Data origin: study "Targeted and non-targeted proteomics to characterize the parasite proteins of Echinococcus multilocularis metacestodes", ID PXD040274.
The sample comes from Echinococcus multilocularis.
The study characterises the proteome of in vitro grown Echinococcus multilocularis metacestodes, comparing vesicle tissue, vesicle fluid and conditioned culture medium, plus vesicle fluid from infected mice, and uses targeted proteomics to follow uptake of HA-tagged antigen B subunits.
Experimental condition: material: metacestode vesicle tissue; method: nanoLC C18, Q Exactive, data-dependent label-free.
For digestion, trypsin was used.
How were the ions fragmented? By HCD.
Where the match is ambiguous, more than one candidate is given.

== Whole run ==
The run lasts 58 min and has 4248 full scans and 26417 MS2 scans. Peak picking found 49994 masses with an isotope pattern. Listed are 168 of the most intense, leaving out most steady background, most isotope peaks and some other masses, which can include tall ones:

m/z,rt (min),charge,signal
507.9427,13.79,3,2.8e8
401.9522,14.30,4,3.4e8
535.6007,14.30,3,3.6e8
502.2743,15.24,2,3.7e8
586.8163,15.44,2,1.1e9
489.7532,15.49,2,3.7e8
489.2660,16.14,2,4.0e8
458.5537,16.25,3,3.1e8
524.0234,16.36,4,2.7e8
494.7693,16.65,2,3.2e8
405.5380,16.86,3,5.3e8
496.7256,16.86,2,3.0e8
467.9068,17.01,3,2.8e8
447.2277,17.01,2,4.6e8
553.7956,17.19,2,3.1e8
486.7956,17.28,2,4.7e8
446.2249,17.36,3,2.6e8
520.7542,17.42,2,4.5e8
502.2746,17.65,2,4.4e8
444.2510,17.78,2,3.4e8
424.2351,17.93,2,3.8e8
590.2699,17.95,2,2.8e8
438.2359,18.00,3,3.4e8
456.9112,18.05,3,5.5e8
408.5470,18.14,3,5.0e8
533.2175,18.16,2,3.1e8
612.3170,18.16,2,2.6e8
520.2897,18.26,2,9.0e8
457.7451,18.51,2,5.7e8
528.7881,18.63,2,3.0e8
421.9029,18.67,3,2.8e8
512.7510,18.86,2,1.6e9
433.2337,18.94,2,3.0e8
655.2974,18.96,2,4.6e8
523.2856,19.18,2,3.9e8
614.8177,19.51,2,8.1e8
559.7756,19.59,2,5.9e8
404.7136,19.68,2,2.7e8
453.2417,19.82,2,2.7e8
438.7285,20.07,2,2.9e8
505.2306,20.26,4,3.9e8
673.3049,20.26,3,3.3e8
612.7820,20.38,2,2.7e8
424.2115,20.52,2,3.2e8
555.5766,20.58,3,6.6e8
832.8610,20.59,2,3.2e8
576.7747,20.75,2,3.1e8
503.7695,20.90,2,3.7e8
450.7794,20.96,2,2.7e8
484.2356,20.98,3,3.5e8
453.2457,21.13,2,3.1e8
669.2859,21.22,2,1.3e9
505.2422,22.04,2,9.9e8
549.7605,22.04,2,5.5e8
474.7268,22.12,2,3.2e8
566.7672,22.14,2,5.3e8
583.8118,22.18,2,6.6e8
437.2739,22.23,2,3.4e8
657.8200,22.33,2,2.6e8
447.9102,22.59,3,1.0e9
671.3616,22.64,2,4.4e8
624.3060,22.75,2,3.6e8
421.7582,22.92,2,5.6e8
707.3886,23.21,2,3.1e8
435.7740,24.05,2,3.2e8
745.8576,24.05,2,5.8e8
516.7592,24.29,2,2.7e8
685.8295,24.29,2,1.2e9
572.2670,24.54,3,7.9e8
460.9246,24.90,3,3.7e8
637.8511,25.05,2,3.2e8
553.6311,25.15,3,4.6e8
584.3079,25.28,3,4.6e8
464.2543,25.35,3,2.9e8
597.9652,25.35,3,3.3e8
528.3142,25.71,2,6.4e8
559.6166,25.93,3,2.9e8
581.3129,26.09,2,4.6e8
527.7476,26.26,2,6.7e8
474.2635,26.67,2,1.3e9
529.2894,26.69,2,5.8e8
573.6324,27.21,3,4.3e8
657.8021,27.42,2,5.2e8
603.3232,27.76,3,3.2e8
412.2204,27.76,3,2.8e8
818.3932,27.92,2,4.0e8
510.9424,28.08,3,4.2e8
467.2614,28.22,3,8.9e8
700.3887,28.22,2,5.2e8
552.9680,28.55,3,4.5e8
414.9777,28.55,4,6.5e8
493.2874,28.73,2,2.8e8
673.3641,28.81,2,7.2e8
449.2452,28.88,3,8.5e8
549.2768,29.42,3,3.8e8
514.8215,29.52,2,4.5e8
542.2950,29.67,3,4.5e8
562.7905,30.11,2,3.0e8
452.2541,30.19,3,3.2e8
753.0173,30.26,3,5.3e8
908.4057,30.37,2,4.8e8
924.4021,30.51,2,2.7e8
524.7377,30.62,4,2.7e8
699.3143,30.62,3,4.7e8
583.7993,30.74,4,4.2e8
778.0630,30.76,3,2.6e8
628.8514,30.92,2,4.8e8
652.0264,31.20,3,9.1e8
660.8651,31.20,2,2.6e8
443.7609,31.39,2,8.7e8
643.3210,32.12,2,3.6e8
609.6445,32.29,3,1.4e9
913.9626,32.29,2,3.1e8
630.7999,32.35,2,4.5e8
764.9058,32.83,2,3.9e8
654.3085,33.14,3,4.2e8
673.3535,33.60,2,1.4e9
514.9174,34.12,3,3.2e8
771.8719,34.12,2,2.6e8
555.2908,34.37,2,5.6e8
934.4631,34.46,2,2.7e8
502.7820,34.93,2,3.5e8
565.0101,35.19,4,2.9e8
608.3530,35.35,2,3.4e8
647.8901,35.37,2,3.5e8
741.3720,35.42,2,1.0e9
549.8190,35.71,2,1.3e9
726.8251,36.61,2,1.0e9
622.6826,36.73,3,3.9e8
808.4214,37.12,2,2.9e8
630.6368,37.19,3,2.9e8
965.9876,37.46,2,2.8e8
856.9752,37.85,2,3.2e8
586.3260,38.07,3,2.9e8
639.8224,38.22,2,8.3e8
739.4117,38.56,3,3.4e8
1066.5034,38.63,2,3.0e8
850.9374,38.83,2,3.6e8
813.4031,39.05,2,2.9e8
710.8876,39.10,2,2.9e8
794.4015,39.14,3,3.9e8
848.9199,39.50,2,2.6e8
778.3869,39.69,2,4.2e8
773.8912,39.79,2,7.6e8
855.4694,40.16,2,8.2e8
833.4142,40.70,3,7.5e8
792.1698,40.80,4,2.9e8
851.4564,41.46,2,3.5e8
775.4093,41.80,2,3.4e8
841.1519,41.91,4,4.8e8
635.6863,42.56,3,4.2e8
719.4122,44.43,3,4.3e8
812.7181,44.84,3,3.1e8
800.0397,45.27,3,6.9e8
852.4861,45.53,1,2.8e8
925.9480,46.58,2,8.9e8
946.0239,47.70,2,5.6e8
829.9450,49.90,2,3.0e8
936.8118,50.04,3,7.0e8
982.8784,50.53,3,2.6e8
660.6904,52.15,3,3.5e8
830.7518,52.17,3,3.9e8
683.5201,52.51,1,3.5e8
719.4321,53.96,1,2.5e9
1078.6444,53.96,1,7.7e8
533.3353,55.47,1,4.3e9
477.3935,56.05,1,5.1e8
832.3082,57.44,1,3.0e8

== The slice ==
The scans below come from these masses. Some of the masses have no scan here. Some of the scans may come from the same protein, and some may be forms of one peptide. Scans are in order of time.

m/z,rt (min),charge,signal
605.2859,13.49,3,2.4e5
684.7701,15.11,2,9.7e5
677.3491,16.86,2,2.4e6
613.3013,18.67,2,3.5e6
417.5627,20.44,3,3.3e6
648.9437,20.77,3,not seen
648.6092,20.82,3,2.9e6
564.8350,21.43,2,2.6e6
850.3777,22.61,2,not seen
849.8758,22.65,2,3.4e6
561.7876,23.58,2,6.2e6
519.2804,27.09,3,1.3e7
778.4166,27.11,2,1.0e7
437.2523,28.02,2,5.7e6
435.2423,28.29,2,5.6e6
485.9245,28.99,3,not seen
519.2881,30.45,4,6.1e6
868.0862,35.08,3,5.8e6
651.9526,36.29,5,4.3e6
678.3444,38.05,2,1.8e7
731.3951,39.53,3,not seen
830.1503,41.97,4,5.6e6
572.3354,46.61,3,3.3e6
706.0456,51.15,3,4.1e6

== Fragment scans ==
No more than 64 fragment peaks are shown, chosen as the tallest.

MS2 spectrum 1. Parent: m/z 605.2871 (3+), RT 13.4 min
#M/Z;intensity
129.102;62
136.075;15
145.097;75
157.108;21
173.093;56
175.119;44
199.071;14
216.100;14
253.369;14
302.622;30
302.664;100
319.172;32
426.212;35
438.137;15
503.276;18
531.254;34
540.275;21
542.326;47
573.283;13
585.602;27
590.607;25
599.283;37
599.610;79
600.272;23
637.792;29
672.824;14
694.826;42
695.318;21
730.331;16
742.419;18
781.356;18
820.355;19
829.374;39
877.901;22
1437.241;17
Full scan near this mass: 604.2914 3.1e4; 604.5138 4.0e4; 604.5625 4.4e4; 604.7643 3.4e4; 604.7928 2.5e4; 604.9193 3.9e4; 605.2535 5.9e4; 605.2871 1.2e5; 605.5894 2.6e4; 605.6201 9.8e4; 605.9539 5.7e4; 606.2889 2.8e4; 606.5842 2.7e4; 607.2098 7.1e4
Leading candidate: RPGDSSTTSNRDTTYR (90%)
From: SNW domain containing 1 (EmuJ_000728000, A0A068Y5A6)
Fragment assignments: Imm-Y (136.075); y1-H2O (157.108); y1 (175.119); b4 (426.212); y4 (540.275); prec-H2O^3+ (599.283); prec-NH3^3+ (599.610); b6 (600.272); b12^2+ (637.792); y12^2+ (694.826); b14-NH3^2+ (730.331); b15^2+ (820.355); y15^2+ (829.374)

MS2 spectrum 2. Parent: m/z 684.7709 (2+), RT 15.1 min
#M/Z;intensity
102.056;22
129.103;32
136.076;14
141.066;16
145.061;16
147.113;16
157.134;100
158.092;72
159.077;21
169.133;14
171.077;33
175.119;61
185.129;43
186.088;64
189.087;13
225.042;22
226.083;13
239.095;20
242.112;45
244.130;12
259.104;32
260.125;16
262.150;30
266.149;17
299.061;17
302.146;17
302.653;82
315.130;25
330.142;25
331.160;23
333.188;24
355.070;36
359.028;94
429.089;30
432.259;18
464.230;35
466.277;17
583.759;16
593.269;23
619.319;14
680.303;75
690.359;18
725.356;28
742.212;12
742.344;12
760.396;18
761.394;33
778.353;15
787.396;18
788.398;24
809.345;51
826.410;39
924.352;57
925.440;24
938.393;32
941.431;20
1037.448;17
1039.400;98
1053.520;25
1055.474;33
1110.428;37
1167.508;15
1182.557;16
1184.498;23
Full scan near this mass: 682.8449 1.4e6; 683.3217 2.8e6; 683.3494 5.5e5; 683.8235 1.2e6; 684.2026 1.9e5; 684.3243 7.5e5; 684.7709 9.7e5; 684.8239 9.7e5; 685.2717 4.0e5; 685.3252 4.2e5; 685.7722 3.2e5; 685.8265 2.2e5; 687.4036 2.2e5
Leading candidate: GSNADDESEMASR (99%)
From: SNW domain containing 1 (EmuJ_000728000, A0A068Y5A6)
Fragment assignments: Imm-E (102.056); b2 (145.061); y1-NH3 (158.092); y1 (175.119); b3 (259.104); y2 (262.150); a4 (302.146); b4 (330.142); y3 (333.188); y4 (464.230); y5 (593.269); y6 (680.303); y7 (809.345); y9 (1039.400); y10 (1110.428)
Further peaks fit a co-eluting peptide: AIENDTSGDYKR (2+, m/z 684.82): b2 (185.129); y3 (466.277); y6 (725.356); y7 (826.410); y8 (941.431); y9 (1055.474)

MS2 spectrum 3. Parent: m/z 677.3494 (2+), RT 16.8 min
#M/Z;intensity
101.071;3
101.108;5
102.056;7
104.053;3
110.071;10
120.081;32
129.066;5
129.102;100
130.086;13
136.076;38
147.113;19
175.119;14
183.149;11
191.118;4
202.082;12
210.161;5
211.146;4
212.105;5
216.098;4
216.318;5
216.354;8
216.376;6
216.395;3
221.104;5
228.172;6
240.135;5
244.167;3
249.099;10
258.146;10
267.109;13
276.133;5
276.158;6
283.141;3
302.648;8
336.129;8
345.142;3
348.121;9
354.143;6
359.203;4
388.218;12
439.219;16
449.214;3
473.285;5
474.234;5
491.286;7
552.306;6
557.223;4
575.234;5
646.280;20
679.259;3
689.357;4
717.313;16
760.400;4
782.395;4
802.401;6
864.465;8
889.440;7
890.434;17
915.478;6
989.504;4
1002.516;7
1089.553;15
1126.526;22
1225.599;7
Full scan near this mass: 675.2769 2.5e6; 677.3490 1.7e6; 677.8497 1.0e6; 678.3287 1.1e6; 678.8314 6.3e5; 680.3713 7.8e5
Leading candidate: KVSEQTEIYEK (99%)
From: carnosine N-methyltransferase (EmuJ_001133300, A0A068YJY9)
Fragment assignments: Imm-Q (101.071); a1 (101.108); Imm-E (102.056); y1-H2O (129.102); y1-NH3 (130.086); Imm-Y (136.076); y1 (147.113); b2-H2O (210.161); b2-NH3 (211.146); b2 (228.172); y2-H2O (258.146); y2 (276.158); internal SEQ (345.142); y3 (439.219); y4 (552.306); y6 (782.395); b7 (802.401); b8 (915.478); y9 (1126.526); y10 (1225.599)

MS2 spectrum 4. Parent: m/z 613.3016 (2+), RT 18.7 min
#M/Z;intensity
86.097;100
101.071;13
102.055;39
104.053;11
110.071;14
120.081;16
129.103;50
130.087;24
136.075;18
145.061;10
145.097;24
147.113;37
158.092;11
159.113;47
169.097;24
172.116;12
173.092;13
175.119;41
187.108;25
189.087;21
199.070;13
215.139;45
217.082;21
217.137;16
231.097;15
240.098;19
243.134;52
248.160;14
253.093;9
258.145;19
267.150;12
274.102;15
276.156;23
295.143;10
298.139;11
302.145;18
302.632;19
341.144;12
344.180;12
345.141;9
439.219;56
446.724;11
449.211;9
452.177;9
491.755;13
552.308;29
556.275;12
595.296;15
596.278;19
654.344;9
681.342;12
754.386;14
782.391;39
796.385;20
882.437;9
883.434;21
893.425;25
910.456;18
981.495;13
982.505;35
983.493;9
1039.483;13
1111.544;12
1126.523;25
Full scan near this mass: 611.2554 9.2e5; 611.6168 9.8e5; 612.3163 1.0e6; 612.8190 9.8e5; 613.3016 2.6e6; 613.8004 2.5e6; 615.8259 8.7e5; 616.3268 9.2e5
Against scan 3, the neutral mass is about 128.10 Da lighter. The peaks in common include scan 3's y1, y2, y3, y4, y6 and y9.
Leading candidate: VSEQTEIYEK (99%)
From: carnosine N-methyltransferase (EmuJ_001133300, A0A068YJY9)
Fragment assignments: Imm-L/I (86.097); Imm-Q (101.071); Imm-E (102.055); y1-H2O (129.103); y1-NH3 (130.087); Imm-Y (136.075); y1 (147.113); a2 (159.113); b2-H2O (169.097); b2 (187.108); internal SE-CO (189.087); internal SE-H2O (199.070); internal EI-CO (215.139); internal SE (217.082); internal TE (231.097); internal EI (243.134); y2-H2O (258.145); y2 (276.156); b3-H2O (298.139); internal TEI (344.180); internal SEQ (345.141); y3 (439.219); y7-H2O^2+ (446.724); y4 (552.308); y5 (681.342); y6 (782.391); y7-NH3 (893.425); y7 (910.456); y8 (1039.483); y9 (1126.523)

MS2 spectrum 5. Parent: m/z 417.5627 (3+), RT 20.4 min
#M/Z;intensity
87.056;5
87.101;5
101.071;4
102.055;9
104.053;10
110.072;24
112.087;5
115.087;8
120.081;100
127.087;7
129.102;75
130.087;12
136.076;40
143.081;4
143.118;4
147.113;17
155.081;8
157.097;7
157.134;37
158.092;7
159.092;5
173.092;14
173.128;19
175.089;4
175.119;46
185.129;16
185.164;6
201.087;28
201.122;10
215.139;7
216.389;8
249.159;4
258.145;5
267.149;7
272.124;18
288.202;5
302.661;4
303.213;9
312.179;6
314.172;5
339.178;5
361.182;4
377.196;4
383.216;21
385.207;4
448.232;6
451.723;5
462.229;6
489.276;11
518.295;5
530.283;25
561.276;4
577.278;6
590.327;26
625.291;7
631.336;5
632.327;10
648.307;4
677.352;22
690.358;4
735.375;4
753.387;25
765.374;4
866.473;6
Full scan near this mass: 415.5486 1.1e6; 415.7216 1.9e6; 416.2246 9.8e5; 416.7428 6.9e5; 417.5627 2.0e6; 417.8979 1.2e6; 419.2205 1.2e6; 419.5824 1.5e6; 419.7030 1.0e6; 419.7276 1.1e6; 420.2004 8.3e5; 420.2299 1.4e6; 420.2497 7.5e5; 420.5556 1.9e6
Leading candidate: LAEALYTADRK (99%)
From: SNW domain containing 1 (EmuJ_000728000, A0A068Y5A6)
Fragment assignments: Imm-E (102.055); Imm-R-NH3 (112.087); y1-H2O (129.102); y1-NH3 (130.087); Imm-Y (136.076); y1 (147.113); a2 (157.134); b2 (185.129); internal AEA (272.124); y2 (303.213); b3 (314.172); y6^2+ (377.196); b4 (385.207); y4 (489.276); y5 (590.327); y6-H2O (735.375); y6 (753.387); y7 (866.473)

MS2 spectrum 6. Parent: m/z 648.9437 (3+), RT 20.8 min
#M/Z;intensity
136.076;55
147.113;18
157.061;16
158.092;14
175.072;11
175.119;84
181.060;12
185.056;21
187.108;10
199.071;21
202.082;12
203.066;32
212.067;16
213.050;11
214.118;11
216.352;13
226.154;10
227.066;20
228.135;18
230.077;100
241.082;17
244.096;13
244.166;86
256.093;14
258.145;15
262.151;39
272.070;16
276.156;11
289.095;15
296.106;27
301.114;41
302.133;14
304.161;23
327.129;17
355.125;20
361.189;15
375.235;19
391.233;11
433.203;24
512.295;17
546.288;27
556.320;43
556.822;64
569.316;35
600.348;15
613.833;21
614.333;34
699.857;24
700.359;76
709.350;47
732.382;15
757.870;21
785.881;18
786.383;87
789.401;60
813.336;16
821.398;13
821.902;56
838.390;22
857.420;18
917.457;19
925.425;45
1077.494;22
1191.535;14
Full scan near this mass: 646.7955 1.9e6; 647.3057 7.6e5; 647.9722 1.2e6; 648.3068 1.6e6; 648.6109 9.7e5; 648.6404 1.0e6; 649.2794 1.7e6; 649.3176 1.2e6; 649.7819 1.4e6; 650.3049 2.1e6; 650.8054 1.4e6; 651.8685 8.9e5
Leading candidate: SDVQC[+57.0215]YNC[+57.0215]QGYGHISR picked at isotope +1 (99%)
From: Universal minicircle sequence binding protein UMSBP (EmuJ_000891600, A0A068Y907)
Fragment assignments: Imm-Y (136.076); y1-NH3 (158.092); a2 (175.072); y1 (175.119); b2-H2O (185.056); b2 (203.066); y2 (262.151); y5-H2O^2+ (276.156); b3 (302.133); y3 (375.235); y4 (512.295); y5 (569.316); y6 (732.382); y7 (789.401); y13-NH3^2+ (813.336); y8 (917.457); y9 (1077.494); y10 (1191.535)

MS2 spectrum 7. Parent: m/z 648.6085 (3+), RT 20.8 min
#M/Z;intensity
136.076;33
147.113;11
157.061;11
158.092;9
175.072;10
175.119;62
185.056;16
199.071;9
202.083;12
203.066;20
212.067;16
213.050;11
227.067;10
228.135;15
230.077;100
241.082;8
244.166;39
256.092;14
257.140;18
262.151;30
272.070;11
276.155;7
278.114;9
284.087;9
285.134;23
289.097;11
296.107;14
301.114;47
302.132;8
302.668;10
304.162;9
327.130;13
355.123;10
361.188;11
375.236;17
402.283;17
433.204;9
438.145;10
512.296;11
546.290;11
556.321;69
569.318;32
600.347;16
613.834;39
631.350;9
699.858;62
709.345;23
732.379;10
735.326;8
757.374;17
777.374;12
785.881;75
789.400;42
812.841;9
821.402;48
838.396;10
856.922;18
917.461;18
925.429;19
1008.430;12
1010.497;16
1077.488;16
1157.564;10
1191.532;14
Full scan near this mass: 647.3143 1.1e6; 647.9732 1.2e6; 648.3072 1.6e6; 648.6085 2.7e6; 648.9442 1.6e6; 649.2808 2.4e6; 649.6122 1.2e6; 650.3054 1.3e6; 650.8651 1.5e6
Leading candidate: SDVQC[+57.0215]YNC[+57.0215]QGYGHISR (99%)
From: Universal minicircle sequence binding protein UMSBP (EmuJ_000891600, A0A068Y907)
Fragment assignments: Imm-Y (136.076); y1-NH3 (158.092); a2 (175.072); y1 (175.119); b2-H2O (185.056); b2 (203.066); y2 (262.151); y5-H2O^2+ (276.155); internal GYG (278.114); b3 (302.132); y3 (375.236); internal C[+57.0215]YN (438.145); y4 (512.296); y5 (569.318); y6 (732.379); y7 (789.400); y13-H2O^2+ (812.841); y8 (917.461); y9 (1077.488); y10 (1191.532)

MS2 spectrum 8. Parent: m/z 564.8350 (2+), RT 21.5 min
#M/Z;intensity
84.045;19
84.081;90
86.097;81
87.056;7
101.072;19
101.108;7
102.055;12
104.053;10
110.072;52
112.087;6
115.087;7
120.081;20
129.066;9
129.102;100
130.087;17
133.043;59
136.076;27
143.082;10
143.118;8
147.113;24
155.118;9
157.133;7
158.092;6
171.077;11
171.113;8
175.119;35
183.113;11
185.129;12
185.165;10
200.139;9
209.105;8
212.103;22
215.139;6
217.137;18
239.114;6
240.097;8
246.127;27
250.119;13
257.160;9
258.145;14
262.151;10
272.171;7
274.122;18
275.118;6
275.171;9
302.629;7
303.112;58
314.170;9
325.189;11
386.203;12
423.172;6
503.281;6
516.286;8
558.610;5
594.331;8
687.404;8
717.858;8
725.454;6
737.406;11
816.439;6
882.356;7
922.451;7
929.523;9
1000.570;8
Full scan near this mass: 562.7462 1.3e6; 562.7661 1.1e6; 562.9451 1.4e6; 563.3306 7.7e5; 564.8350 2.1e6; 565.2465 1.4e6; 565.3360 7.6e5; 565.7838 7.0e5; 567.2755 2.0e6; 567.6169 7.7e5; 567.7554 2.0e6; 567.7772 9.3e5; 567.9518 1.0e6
Leading candidate: KALEALVEQK (99%)
From: SNW domain containing 1 (EmuJ_000728000, A0A068Y5A6)
Fragment assignments: Imm-E-H2O (84.045); Imm-K-NH3 (84.081); Imm-L/I (86.097); Imm-Q (101.072); a1 (101.108); Imm-E (102.055); y1-H2O (129.102); y1-NH3 (130.087); y1 (147.113); b2-NH3 (183.113); b2 (200.139); b5^2+ (257.160); y2-NH3 (258.145); y2 (275.171); internal ALE (314.170); y3-H2O (386.203); y4 (503.281); y6 (687.404); b7 (725.454); y7 (816.439); y8 (929.523); y9 (1000.570)

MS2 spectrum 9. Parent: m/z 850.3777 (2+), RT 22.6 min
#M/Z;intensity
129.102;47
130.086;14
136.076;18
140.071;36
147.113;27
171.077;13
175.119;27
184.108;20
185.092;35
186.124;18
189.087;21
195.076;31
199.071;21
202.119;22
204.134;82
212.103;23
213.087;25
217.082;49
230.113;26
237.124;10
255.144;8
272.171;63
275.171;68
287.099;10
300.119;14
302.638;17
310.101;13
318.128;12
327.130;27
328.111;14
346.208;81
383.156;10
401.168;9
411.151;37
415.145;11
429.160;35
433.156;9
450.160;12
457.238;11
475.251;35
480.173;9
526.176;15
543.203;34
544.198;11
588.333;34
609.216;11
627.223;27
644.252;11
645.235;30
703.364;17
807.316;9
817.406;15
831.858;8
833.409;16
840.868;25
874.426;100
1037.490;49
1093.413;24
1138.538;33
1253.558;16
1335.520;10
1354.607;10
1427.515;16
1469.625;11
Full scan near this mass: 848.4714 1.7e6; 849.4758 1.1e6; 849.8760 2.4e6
Leading candidate: QTDTDTYGNDLEAAGK picked at isotope +1 (99%)
From: SNW domain containing 1 (EmuJ_000728000, A0A068Y5A6)
Fragment assignments: y1-H2O (129.102); y1-NH3 (130.086); Imm-Y (136.076); y1 (147.113); y2-H2O (186.124); internal TD-CO (189.087); internal TD-H2O (199.071); a2 (202.119); y2 (204.134); b2-H2O (212.103); b2-NH3 (213.087); internal TD (217.082); b2 (230.113); y3 (275.171); internal GND (287.099); internal TDT-H2O (300.119); internal TDT (318.128); b3-H2O (327.130); b3-NH3 (328.111); y4 (346.208); b4-NH3 (429.160); internal TDTD (433.156); internal YGND (450.160); y5-H2O (457.238); y5 (475.251); b5-H2O (543.203); y6 (588.333); b6-H2O (644.252); b6-NH3 (645.235); y7 (703.364); b7-H2O (807.316); y8 (817.406); prec-H2O^2+ (840.868); y9 (874.426); y10 (1037.490); b10-H2O (1093.413); y11 (1138.538); y12 (1253.558); y13 (1354.607)

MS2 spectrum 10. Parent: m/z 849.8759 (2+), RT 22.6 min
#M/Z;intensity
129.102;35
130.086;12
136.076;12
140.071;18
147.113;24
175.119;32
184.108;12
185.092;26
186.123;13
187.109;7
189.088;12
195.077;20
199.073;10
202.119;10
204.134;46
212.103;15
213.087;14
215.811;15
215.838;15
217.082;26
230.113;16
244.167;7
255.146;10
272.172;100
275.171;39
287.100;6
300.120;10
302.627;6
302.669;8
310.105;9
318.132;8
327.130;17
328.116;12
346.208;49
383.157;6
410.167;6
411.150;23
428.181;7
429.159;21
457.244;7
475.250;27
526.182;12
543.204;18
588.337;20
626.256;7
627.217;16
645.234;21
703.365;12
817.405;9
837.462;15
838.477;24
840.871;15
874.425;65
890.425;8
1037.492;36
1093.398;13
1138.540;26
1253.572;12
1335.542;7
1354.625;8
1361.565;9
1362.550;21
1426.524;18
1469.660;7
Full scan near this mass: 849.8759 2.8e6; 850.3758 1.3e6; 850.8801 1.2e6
Leading candidate: QTDTDTYGNDLEAAGK (99%)
From: SNW domain containing 1 (EmuJ_000728000, A0A068Y5A6)
Fragment assignments: y1-H2O (129.102); y1-NH3 (130.086); Imm-Y (136.076); y1 (147.113); y2-H2O (186.123); y2-NH3 (187.109); internal TD-CO (189.088); internal TD-H2O (199.073); a2 (202.119); y2 (204.134); b2-H2O (212.103); b2-NH3 (213.087); internal TD (217.082); b2 (230.113); y3 (275.171); internal GND (287.100); internal TDT-H2O (300.120); internal TDT (318.132); b3-H2O (327.130); b3-NH3 (328.116); y4 (346.208); b4-H2O (428.181); b4-NH3 (429.159); y5-H2O (457.244); y5 (475.250); b5-H2O (543.204); y6 (588.337); b6-NH3 (645.234); y7 (703.365); y8 (817.405); prec-H2O^2+ (840.871); y9 (874.425); y10 (1037.492); b10-H2O (1093.398); y11 (1138.540); y12 (1253.572); b12-H2O (1335.542); y13 (1354.625); y14 (1469.660)

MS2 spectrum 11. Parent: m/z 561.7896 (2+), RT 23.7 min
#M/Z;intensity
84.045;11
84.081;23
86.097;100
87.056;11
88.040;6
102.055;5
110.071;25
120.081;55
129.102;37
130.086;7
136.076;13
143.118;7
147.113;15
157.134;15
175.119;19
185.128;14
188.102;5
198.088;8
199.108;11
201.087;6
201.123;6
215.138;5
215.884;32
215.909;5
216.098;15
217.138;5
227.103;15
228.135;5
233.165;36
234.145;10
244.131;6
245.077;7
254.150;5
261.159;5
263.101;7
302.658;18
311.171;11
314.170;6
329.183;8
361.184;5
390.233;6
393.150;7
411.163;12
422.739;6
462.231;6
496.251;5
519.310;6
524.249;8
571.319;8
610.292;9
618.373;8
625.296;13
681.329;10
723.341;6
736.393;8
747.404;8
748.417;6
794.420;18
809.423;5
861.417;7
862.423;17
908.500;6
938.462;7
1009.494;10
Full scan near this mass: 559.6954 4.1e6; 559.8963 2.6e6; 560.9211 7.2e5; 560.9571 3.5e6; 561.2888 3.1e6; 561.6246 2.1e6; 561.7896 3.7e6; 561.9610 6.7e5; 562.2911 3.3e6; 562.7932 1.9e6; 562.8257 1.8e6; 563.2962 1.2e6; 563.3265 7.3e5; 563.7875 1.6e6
Compared with scan 5, the neutral mass is about 128.10 Da lighter. Shared peaks include scan 5's b2 and b3. Shifted by that mass: that scan's y4 to 361.184 (y3 here), y5 to 462.231 (y4 here), y6 to 625.296 (y5 here).
Leading candidate: LAEALYTADR (90%)
From: SNW domain containing 1 (EmuJ_000728000, A0A068Y5A6)
Fragment assignments: Imm-E-H2O (84.045); Imm-L/I (86.097); Imm-D (88.040); Imm-E (102.055); Imm-Y (136.076); a2 (157.134); y1 (175.119); b2 (185.128); b3 (314.170); y3 (361.184); y4 (462.231); y9-H2O^2+ (496.251); y5 (625.296); y7 (809.423); y8 (938.462); y9 (1009.494)
Further peaks fit a co-eluting peptide: NTILATGGYGR (2+, m/z 561.80): b2 (216.098); b3 (329.183); y6 (610.292); y7 (681.329); y8 (794.420)

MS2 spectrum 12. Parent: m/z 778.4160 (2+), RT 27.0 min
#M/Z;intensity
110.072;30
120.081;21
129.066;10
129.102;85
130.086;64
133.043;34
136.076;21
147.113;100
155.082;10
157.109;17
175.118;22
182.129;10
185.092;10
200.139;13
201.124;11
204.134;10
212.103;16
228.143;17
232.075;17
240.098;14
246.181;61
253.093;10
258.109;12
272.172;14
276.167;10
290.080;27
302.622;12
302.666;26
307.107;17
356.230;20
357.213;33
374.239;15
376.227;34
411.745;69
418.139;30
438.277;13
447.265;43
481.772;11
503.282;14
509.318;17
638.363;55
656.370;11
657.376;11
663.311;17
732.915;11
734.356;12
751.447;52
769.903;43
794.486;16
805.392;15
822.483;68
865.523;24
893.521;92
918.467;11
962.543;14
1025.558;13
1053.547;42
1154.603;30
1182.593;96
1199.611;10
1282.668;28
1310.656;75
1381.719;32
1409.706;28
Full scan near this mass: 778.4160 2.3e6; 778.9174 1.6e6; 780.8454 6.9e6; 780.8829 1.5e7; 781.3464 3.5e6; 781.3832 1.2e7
Leading candidate: RAPLAELAAC[+57.0215]EQVK (99%)
From: Concentrative Na nucleoside cotransporter (EmuJ_000127200, A0A087VYV8)
Fragment assignments: y1-H2O (129.102); y1-NH3 (130.086); Imm-C(cam) (133.043); y1 (147.113); b2 (228.143); internal AC[+57.0215] (232.075); internal EQ-H2O (240.098); y2 (246.181); internal EQ (258.109); internal C[+57.0215]E (290.080); y3-H2O (356.230); y3-NH3 (357.213); y3 (374.239); b7^2+ (376.227); b8^2+ (411.745); internal C[+57.0215]EQ (418.139); b4 (438.277); b9^2+ (447.265); y4 (503.282); b5 (509.318); b6 (638.363); y5 (663.311); y6 (734.356); b7 (751.447); prec-NH3^2+ (769.903); a8 (794.486); y7 (805.392); b8 (822.483); a9 (865.523); b9 (893.521); y8 (918.467); a10 (1025.558); b10 (1053.547); a11 (1154.603); b11 (1182.593); b12 (1310.656); y13-H2O (1381.719); b13 (1409.706)

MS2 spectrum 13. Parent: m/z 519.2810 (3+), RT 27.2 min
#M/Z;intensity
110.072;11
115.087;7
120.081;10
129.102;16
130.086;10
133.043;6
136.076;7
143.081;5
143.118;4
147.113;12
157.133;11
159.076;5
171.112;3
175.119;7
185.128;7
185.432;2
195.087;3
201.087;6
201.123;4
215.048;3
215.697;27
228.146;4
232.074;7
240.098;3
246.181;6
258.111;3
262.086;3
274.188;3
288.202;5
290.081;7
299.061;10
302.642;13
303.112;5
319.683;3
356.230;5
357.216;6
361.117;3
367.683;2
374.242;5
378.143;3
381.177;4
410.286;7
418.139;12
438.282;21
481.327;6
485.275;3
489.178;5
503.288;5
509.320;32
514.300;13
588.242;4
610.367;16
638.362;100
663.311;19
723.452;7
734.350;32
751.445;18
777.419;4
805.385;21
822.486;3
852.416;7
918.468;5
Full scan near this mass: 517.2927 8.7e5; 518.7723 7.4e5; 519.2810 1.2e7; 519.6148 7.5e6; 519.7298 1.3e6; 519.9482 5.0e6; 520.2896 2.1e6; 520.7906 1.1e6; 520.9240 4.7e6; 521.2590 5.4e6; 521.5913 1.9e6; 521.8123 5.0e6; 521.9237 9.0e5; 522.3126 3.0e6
The same neutral mass as scan 12, at another charge and at about the same time. The peaks in common include scan 12's y1, y2, y3, y4, y5, y6, y7 and y8.
Leading candidate: RAPLAELAAC[+57.0215]EQVK (99%)
From: Concentrative Na nucleoside cotransporter (EmuJ_000127200, A0A087VYV8)
Fragment assignments: internal AA-CO (115.087); y1-H2O (129.102); y1-NH3 (130.086); Imm-C(cam) (133.043); internal AA (143.081); y1 (147.113); internal LA-CO (157.133); internal LA (185.128); internal AE (201.087); b2 (228.146); internal AC[+57.0215] (232.074); internal EQ-H2O (240.098); y2 (246.181); internal EQ (258.111); internal C[+57.0215]E-CO (262.086); internal C[+57.0215]E (290.081); internal AAC[+57.0215] (303.112); b6^2+ (319.683); y3-H2O (356.230); y3-NH3 (357.216); internal AC[+57.0215]E (361.117); y6^2+ (367.683); y3 (374.242); a4 (410.286); internal C[+57.0215]EQ (418.139); b4 (438.282); a5 (481.327); y4-H2O (485.275); internal AC[+57.0215]EQ (489.178); y4 (503.288); b5 (509.320); a6 (610.367); b6 (638.362); y5 (663.311); a7 (723.452); y6 (734.350); b7 (751.445); y7 (805.385); b8 (822.486); y8 (918.468)

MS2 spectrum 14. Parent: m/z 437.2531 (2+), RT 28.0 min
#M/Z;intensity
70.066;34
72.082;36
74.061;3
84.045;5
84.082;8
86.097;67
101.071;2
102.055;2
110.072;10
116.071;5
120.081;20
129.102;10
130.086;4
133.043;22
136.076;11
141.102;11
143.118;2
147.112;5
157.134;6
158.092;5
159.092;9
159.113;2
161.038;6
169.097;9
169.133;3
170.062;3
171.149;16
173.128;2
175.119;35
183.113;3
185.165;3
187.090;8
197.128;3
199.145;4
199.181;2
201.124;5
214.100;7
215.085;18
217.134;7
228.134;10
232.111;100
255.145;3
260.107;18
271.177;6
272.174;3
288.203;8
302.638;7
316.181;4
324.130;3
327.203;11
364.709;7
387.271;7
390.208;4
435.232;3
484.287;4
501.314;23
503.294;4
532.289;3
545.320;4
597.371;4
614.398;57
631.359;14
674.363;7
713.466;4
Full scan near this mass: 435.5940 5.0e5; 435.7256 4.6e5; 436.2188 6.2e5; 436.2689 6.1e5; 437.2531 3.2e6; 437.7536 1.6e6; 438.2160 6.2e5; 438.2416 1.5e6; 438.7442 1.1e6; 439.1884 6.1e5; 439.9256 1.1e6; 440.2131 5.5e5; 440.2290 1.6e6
Leading candidate: C[+57.0215]VLNVLR (99%)
From: carnosine N-methyltransferase (EmuJ_001133300, A0A068YJY9)
Fragment assignments: Imm-V (72.082); Imm-L/I (86.097); a1 (133.043); y1-NH3 (158.092); y1 (175.119); internal LN (228.134); a2 (232.111); b2 (260.107); y2-NH3 (271.177); y2 (288.203); internal VLN (327.203); y3 (387.271); y4-NH3 (484.287); y4 (501.314); y5-NH3 (597.371); y5 (614.398); y6 (713.466)

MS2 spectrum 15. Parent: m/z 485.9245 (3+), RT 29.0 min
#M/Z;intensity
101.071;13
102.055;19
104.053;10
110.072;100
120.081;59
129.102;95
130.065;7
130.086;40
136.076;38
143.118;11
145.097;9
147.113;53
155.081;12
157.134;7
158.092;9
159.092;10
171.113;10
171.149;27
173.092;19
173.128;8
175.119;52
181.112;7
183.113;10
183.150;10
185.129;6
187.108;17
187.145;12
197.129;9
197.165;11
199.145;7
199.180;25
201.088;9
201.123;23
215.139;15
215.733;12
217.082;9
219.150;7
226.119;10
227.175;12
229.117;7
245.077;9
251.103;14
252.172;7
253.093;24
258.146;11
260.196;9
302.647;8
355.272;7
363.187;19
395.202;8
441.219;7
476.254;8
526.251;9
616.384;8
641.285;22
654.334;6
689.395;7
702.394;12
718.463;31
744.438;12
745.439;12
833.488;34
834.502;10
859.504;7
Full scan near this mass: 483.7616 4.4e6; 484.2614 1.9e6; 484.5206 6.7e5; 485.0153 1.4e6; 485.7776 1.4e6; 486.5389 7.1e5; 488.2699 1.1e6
Leading candidate: no reliable match

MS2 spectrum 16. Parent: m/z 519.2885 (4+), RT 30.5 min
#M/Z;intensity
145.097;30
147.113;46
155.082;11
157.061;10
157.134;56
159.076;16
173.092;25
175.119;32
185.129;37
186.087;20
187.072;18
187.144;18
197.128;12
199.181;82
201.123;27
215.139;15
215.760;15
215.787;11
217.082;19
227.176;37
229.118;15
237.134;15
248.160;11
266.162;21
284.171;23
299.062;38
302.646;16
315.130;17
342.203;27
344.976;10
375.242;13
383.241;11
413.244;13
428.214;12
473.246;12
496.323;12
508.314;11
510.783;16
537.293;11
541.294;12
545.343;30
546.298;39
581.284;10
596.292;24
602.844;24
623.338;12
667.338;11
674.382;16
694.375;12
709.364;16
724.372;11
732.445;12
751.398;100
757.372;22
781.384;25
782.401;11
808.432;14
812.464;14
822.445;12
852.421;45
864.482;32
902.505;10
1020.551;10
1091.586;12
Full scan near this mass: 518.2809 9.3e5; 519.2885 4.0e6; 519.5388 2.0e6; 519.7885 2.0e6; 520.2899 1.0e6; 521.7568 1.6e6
Leading candidate: IIDAQTDLIANSSHVIVHK (99%)
From: SNW domain containing 1 (EmuJ_000728000, A0A068Y5A6)
Fragment assignments: y1 (147.113); a2 (199.181); b2 (227.176); y2-H2O (266.162); y2 (284.171); internal DAQ (315.130); b3 (342.203); y3 (383.241); b4 (413.244); internal IDAQ (428.214); y4 (496.323); y9^2+ (510.783); y10-H2O^2+ (537.293); b5 (541.294); y10^2+ (546.298); y11^2+ (602.844); y6 (732.445); b7 (757.372); b15-NH3^2+ (781.384); y15-H2O^2+ (822.445); y9 (1020.551); y10 (1091.586)

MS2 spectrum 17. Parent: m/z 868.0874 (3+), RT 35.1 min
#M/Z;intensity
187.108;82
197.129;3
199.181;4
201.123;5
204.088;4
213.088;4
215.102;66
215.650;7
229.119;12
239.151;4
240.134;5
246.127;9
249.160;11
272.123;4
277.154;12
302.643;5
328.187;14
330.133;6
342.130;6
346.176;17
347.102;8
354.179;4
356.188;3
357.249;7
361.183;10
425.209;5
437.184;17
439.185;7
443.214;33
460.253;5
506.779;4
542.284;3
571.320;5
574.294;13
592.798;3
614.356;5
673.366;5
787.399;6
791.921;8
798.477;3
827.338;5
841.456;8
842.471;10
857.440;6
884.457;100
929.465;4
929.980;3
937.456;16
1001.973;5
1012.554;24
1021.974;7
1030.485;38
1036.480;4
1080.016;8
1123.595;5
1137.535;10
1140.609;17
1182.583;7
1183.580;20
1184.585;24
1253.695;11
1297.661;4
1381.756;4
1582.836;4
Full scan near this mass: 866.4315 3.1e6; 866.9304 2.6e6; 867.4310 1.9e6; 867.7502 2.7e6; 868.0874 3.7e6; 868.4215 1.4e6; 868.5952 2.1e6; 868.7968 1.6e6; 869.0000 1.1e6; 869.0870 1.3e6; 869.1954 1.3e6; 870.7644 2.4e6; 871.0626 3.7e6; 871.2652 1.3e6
Leading candidate: none found

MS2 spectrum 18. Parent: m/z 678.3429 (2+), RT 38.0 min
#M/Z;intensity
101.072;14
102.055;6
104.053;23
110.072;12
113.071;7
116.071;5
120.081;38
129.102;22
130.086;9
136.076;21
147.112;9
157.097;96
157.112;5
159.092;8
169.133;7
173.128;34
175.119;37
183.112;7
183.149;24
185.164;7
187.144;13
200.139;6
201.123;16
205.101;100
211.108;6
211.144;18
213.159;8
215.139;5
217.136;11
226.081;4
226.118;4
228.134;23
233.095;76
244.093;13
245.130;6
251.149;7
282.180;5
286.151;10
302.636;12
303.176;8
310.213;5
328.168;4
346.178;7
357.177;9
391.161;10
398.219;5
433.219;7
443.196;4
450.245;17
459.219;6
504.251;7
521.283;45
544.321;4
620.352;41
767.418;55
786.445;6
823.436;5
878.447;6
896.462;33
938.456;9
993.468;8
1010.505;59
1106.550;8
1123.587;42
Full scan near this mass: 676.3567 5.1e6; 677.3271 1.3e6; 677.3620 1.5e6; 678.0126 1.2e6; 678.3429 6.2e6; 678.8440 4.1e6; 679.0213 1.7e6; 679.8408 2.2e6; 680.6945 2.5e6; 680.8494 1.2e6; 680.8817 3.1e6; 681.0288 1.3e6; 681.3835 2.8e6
Leading candidate: TMLNEFVAFQR (99%)
From: Concentrative Na nucleoside cotransporter (EmuJ_000127200, A0A087VYV8)
Fragment assignments: Imm-Q (101.072); Imm-E (102.055); Imm-M (104.053); Imm-F (120.081); y1 (175.119); internal LN-CO (200.139); a2 (205.101); internal ML-CO (217.136); internal NE-H2O (226.081); internal LN (228.134); b2 (233.095); internal NE (244.093); internal ML (245.130); y2-NH3 (286.151); y2 (303.176); b3-H2O (328.168); b3 (346.178); internal LNE (357.177); internal NEF (391.161); y3-NH3 (433.219); b4-NH3 (443.196); y3 (450.245); y4-NH3 (504.251); y4 (521.283); y5 (620.352); y6 (767.418); y7-H2O (878.447); y7 (896.462); y8 (1010.505); y9 (1123.587)

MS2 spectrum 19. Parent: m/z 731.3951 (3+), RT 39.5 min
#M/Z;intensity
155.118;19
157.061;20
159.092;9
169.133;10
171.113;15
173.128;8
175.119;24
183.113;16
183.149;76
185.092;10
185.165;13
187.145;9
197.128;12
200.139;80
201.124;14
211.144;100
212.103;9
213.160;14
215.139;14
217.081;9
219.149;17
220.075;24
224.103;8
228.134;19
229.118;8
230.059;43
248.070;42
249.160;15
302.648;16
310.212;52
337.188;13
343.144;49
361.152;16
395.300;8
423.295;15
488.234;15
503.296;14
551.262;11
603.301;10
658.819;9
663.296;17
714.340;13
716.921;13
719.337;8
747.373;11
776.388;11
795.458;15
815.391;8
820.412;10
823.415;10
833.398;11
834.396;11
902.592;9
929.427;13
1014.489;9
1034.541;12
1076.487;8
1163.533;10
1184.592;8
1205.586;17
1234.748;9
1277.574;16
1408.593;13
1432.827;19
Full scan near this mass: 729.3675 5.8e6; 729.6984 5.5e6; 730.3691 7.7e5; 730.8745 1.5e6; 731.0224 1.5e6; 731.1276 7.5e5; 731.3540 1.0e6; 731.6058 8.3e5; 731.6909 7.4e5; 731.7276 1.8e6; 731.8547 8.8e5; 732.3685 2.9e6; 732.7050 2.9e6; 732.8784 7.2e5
Leading candidate: NITTDTNPTGFQYLLRPLK (60%); anything else (40%)
From: Glucosamine 6-phosphate N-acetyltransferase (EmuJ_000065000, A0A087VXL0), if the peptide is right
Fragment assignments: a2 (200.139); b2 (228.134); y12^2+ (716.921); y7 (902.592); y10 (1234.748); y12 (1432.827)

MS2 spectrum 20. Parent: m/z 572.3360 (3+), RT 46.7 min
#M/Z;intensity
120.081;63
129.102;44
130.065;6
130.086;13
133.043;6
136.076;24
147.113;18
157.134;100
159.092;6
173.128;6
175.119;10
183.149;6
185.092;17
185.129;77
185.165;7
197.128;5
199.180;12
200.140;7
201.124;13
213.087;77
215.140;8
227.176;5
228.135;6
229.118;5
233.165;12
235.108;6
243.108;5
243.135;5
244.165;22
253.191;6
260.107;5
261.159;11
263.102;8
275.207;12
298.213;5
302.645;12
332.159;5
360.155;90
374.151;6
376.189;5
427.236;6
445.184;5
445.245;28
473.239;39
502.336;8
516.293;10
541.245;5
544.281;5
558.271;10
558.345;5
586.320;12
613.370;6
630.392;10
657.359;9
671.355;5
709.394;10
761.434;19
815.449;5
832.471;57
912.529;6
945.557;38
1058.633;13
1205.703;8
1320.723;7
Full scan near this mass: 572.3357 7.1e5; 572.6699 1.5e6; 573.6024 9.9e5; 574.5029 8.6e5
Leading candidate: ALIPDFLIAMQNIKK (99%)
From: carnosine N-methyltransferase (EmuJ_001133300, A0A068YJY9)
Fragment assignments: Imm-F (120.081); y1-H2O (129.102); y1-NH3 (130.086); y1 (147.113); a2 (157.134); internal PD-CO (185.092); b2 (185.129); internal LI-CO (199.180); internal NI-CO (200.140); internal PD (213.087); internal LI (227.176); internal NI (228.135); internal FL-CO (233.165); internal DF-CO (235.108); internal QN (243.108); internal MQ (260.107); internal FL (261.159); internal DF (263.102); y2 (275.207); b3 (298.213); internal PDF (360.155); internal MQN (374.151); internal DFL (376.189); internal AMQN (445.184); internal IPDF (473.239); y4 (502.336); internal PDFLI (586.320); y5-NH3 (613.370); y5 (630.392); b6 (657.359); y12^2+ (709.394); y6 (761.434); y7-NH3 (815.449); y7 (832.471); y8 (945.557); y9 (1058.633); y10 (1205.703); y11 (1320.723)

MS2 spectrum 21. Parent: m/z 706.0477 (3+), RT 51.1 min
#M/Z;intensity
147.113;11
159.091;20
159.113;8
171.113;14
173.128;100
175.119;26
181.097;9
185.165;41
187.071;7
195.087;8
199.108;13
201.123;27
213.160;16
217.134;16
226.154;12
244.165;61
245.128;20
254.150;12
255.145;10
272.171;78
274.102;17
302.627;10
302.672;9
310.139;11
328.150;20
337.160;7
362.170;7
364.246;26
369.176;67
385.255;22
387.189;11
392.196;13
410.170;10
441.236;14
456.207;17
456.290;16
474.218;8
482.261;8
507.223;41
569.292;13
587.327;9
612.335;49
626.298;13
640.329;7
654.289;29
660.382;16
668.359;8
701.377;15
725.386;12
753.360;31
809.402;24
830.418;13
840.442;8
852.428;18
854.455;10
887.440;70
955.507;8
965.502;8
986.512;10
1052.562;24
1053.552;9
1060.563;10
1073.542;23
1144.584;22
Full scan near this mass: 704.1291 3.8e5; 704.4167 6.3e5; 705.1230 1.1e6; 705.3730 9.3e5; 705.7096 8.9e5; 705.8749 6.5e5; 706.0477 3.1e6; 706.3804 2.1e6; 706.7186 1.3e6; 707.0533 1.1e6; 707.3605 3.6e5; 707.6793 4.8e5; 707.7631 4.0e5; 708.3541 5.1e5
Leading candidate: none found

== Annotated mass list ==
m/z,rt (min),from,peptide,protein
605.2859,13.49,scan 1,RPGDSSTTSNRDTTYR,SNW domain containing 1 (A0A068Y5A6)
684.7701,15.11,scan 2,GSNADDESEMASR,SNW domain containing 1 (A0A068Y5A6)
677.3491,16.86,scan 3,KVSEQTEIYEK,carnosine N-methyltransferase (A0A068YJY9)
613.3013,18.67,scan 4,VSEQTEIYEK,carnosine N-methyltransferase (A0A068YJY9)
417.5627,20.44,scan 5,LAEALYTADRK,SNW domain containing 1 (A0A068Y5A6)
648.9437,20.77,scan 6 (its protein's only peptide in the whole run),SDVQC[+57.0215]YNC[+57.0215]QGYGHISR picked at isotope +1,Universal minicircle sequence binding protein UMSBP (A0A068Y907) (rests on one peptide)
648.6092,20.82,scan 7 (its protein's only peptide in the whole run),SDVQC[+57.0215]YNC[+57.0215]QGYGHISR,Universal minicircle sequence binding protein UMSBP (A0A068Y907) (rests on one peptide)
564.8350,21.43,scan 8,KALEALVEQK,SNW domain containing 1 (A0A068Y5A6)
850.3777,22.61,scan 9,QTDTDTYGNDLEAAGK picked at isotope +1,SNW domain containing 1 (A0A068Y5A6)
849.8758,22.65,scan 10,QTDTDTYGNDLEAAGK,SNW domain containing 1 (A0A068Y5A6)
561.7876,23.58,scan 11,LAEALYTADR,SNW domain containing 1 (A0A068Y5A6)
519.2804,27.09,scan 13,RAPLAELAAC[+57.0215]EQVK,Concentrative Na nucleoside cotransporter (A0A087VYV8)
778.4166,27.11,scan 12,RAPLAELAAC[+57.0215]EQVK,Concentrative Na nucleoside cotransporter (A0A087VYV8)
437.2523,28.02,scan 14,C[+57.0215]VLNVLR,carnosine N-methyltransferase (A0A068YJY9)
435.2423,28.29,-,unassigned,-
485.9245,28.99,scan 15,unassigned,-
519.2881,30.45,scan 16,IIDAQTDLIANSSHVIVHK,SNW domain containing 1 (A0A068Y5A6)
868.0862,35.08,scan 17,unassigned,-
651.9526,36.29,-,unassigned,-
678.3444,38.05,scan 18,TMLNEFVAFQR,Concentrative Na nucleoside cotransporter (A0A087VYV8)
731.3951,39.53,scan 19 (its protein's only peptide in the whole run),NITTDTNPTGFQYLLRPLK (uncertain),"Glucosamine 6-phosphate N-acetyltransferase (A0A087VXL0), if the peptide is right (rests on one peptide)"
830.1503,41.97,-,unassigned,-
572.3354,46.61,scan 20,ALIPDFLIAMQNIKK,carnosine N-methyltransferase (A0A068YJY9)
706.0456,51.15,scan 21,unassigned,-

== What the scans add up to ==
- Scans 1, 2, 5, 8, 9, 10, 11 and 16: 7 peptides of SNW domain containing 1 (EmuJ_000728000, A0A068Y5A6). These scans cover residues 14-32, 142-151, 280-290, 334-346, 448-463 and 511-526 of its 572 residues.
- Scans 3, 4, 14 and 20: 4 peptides of carnosine N-methyltransferase (EmuJ_001133300, A0A068YJY9). These scans cover residues 28-38, 45-59 and 360-366 of its 373 residues.
- Scans 12, 13 and 18: 2 peptides of Concentrative Na nucleoside cotransporter (EmuJ_000127200, A0A087VYV8). These scans cover residues 445-458 and 548-558 of its 673 residues.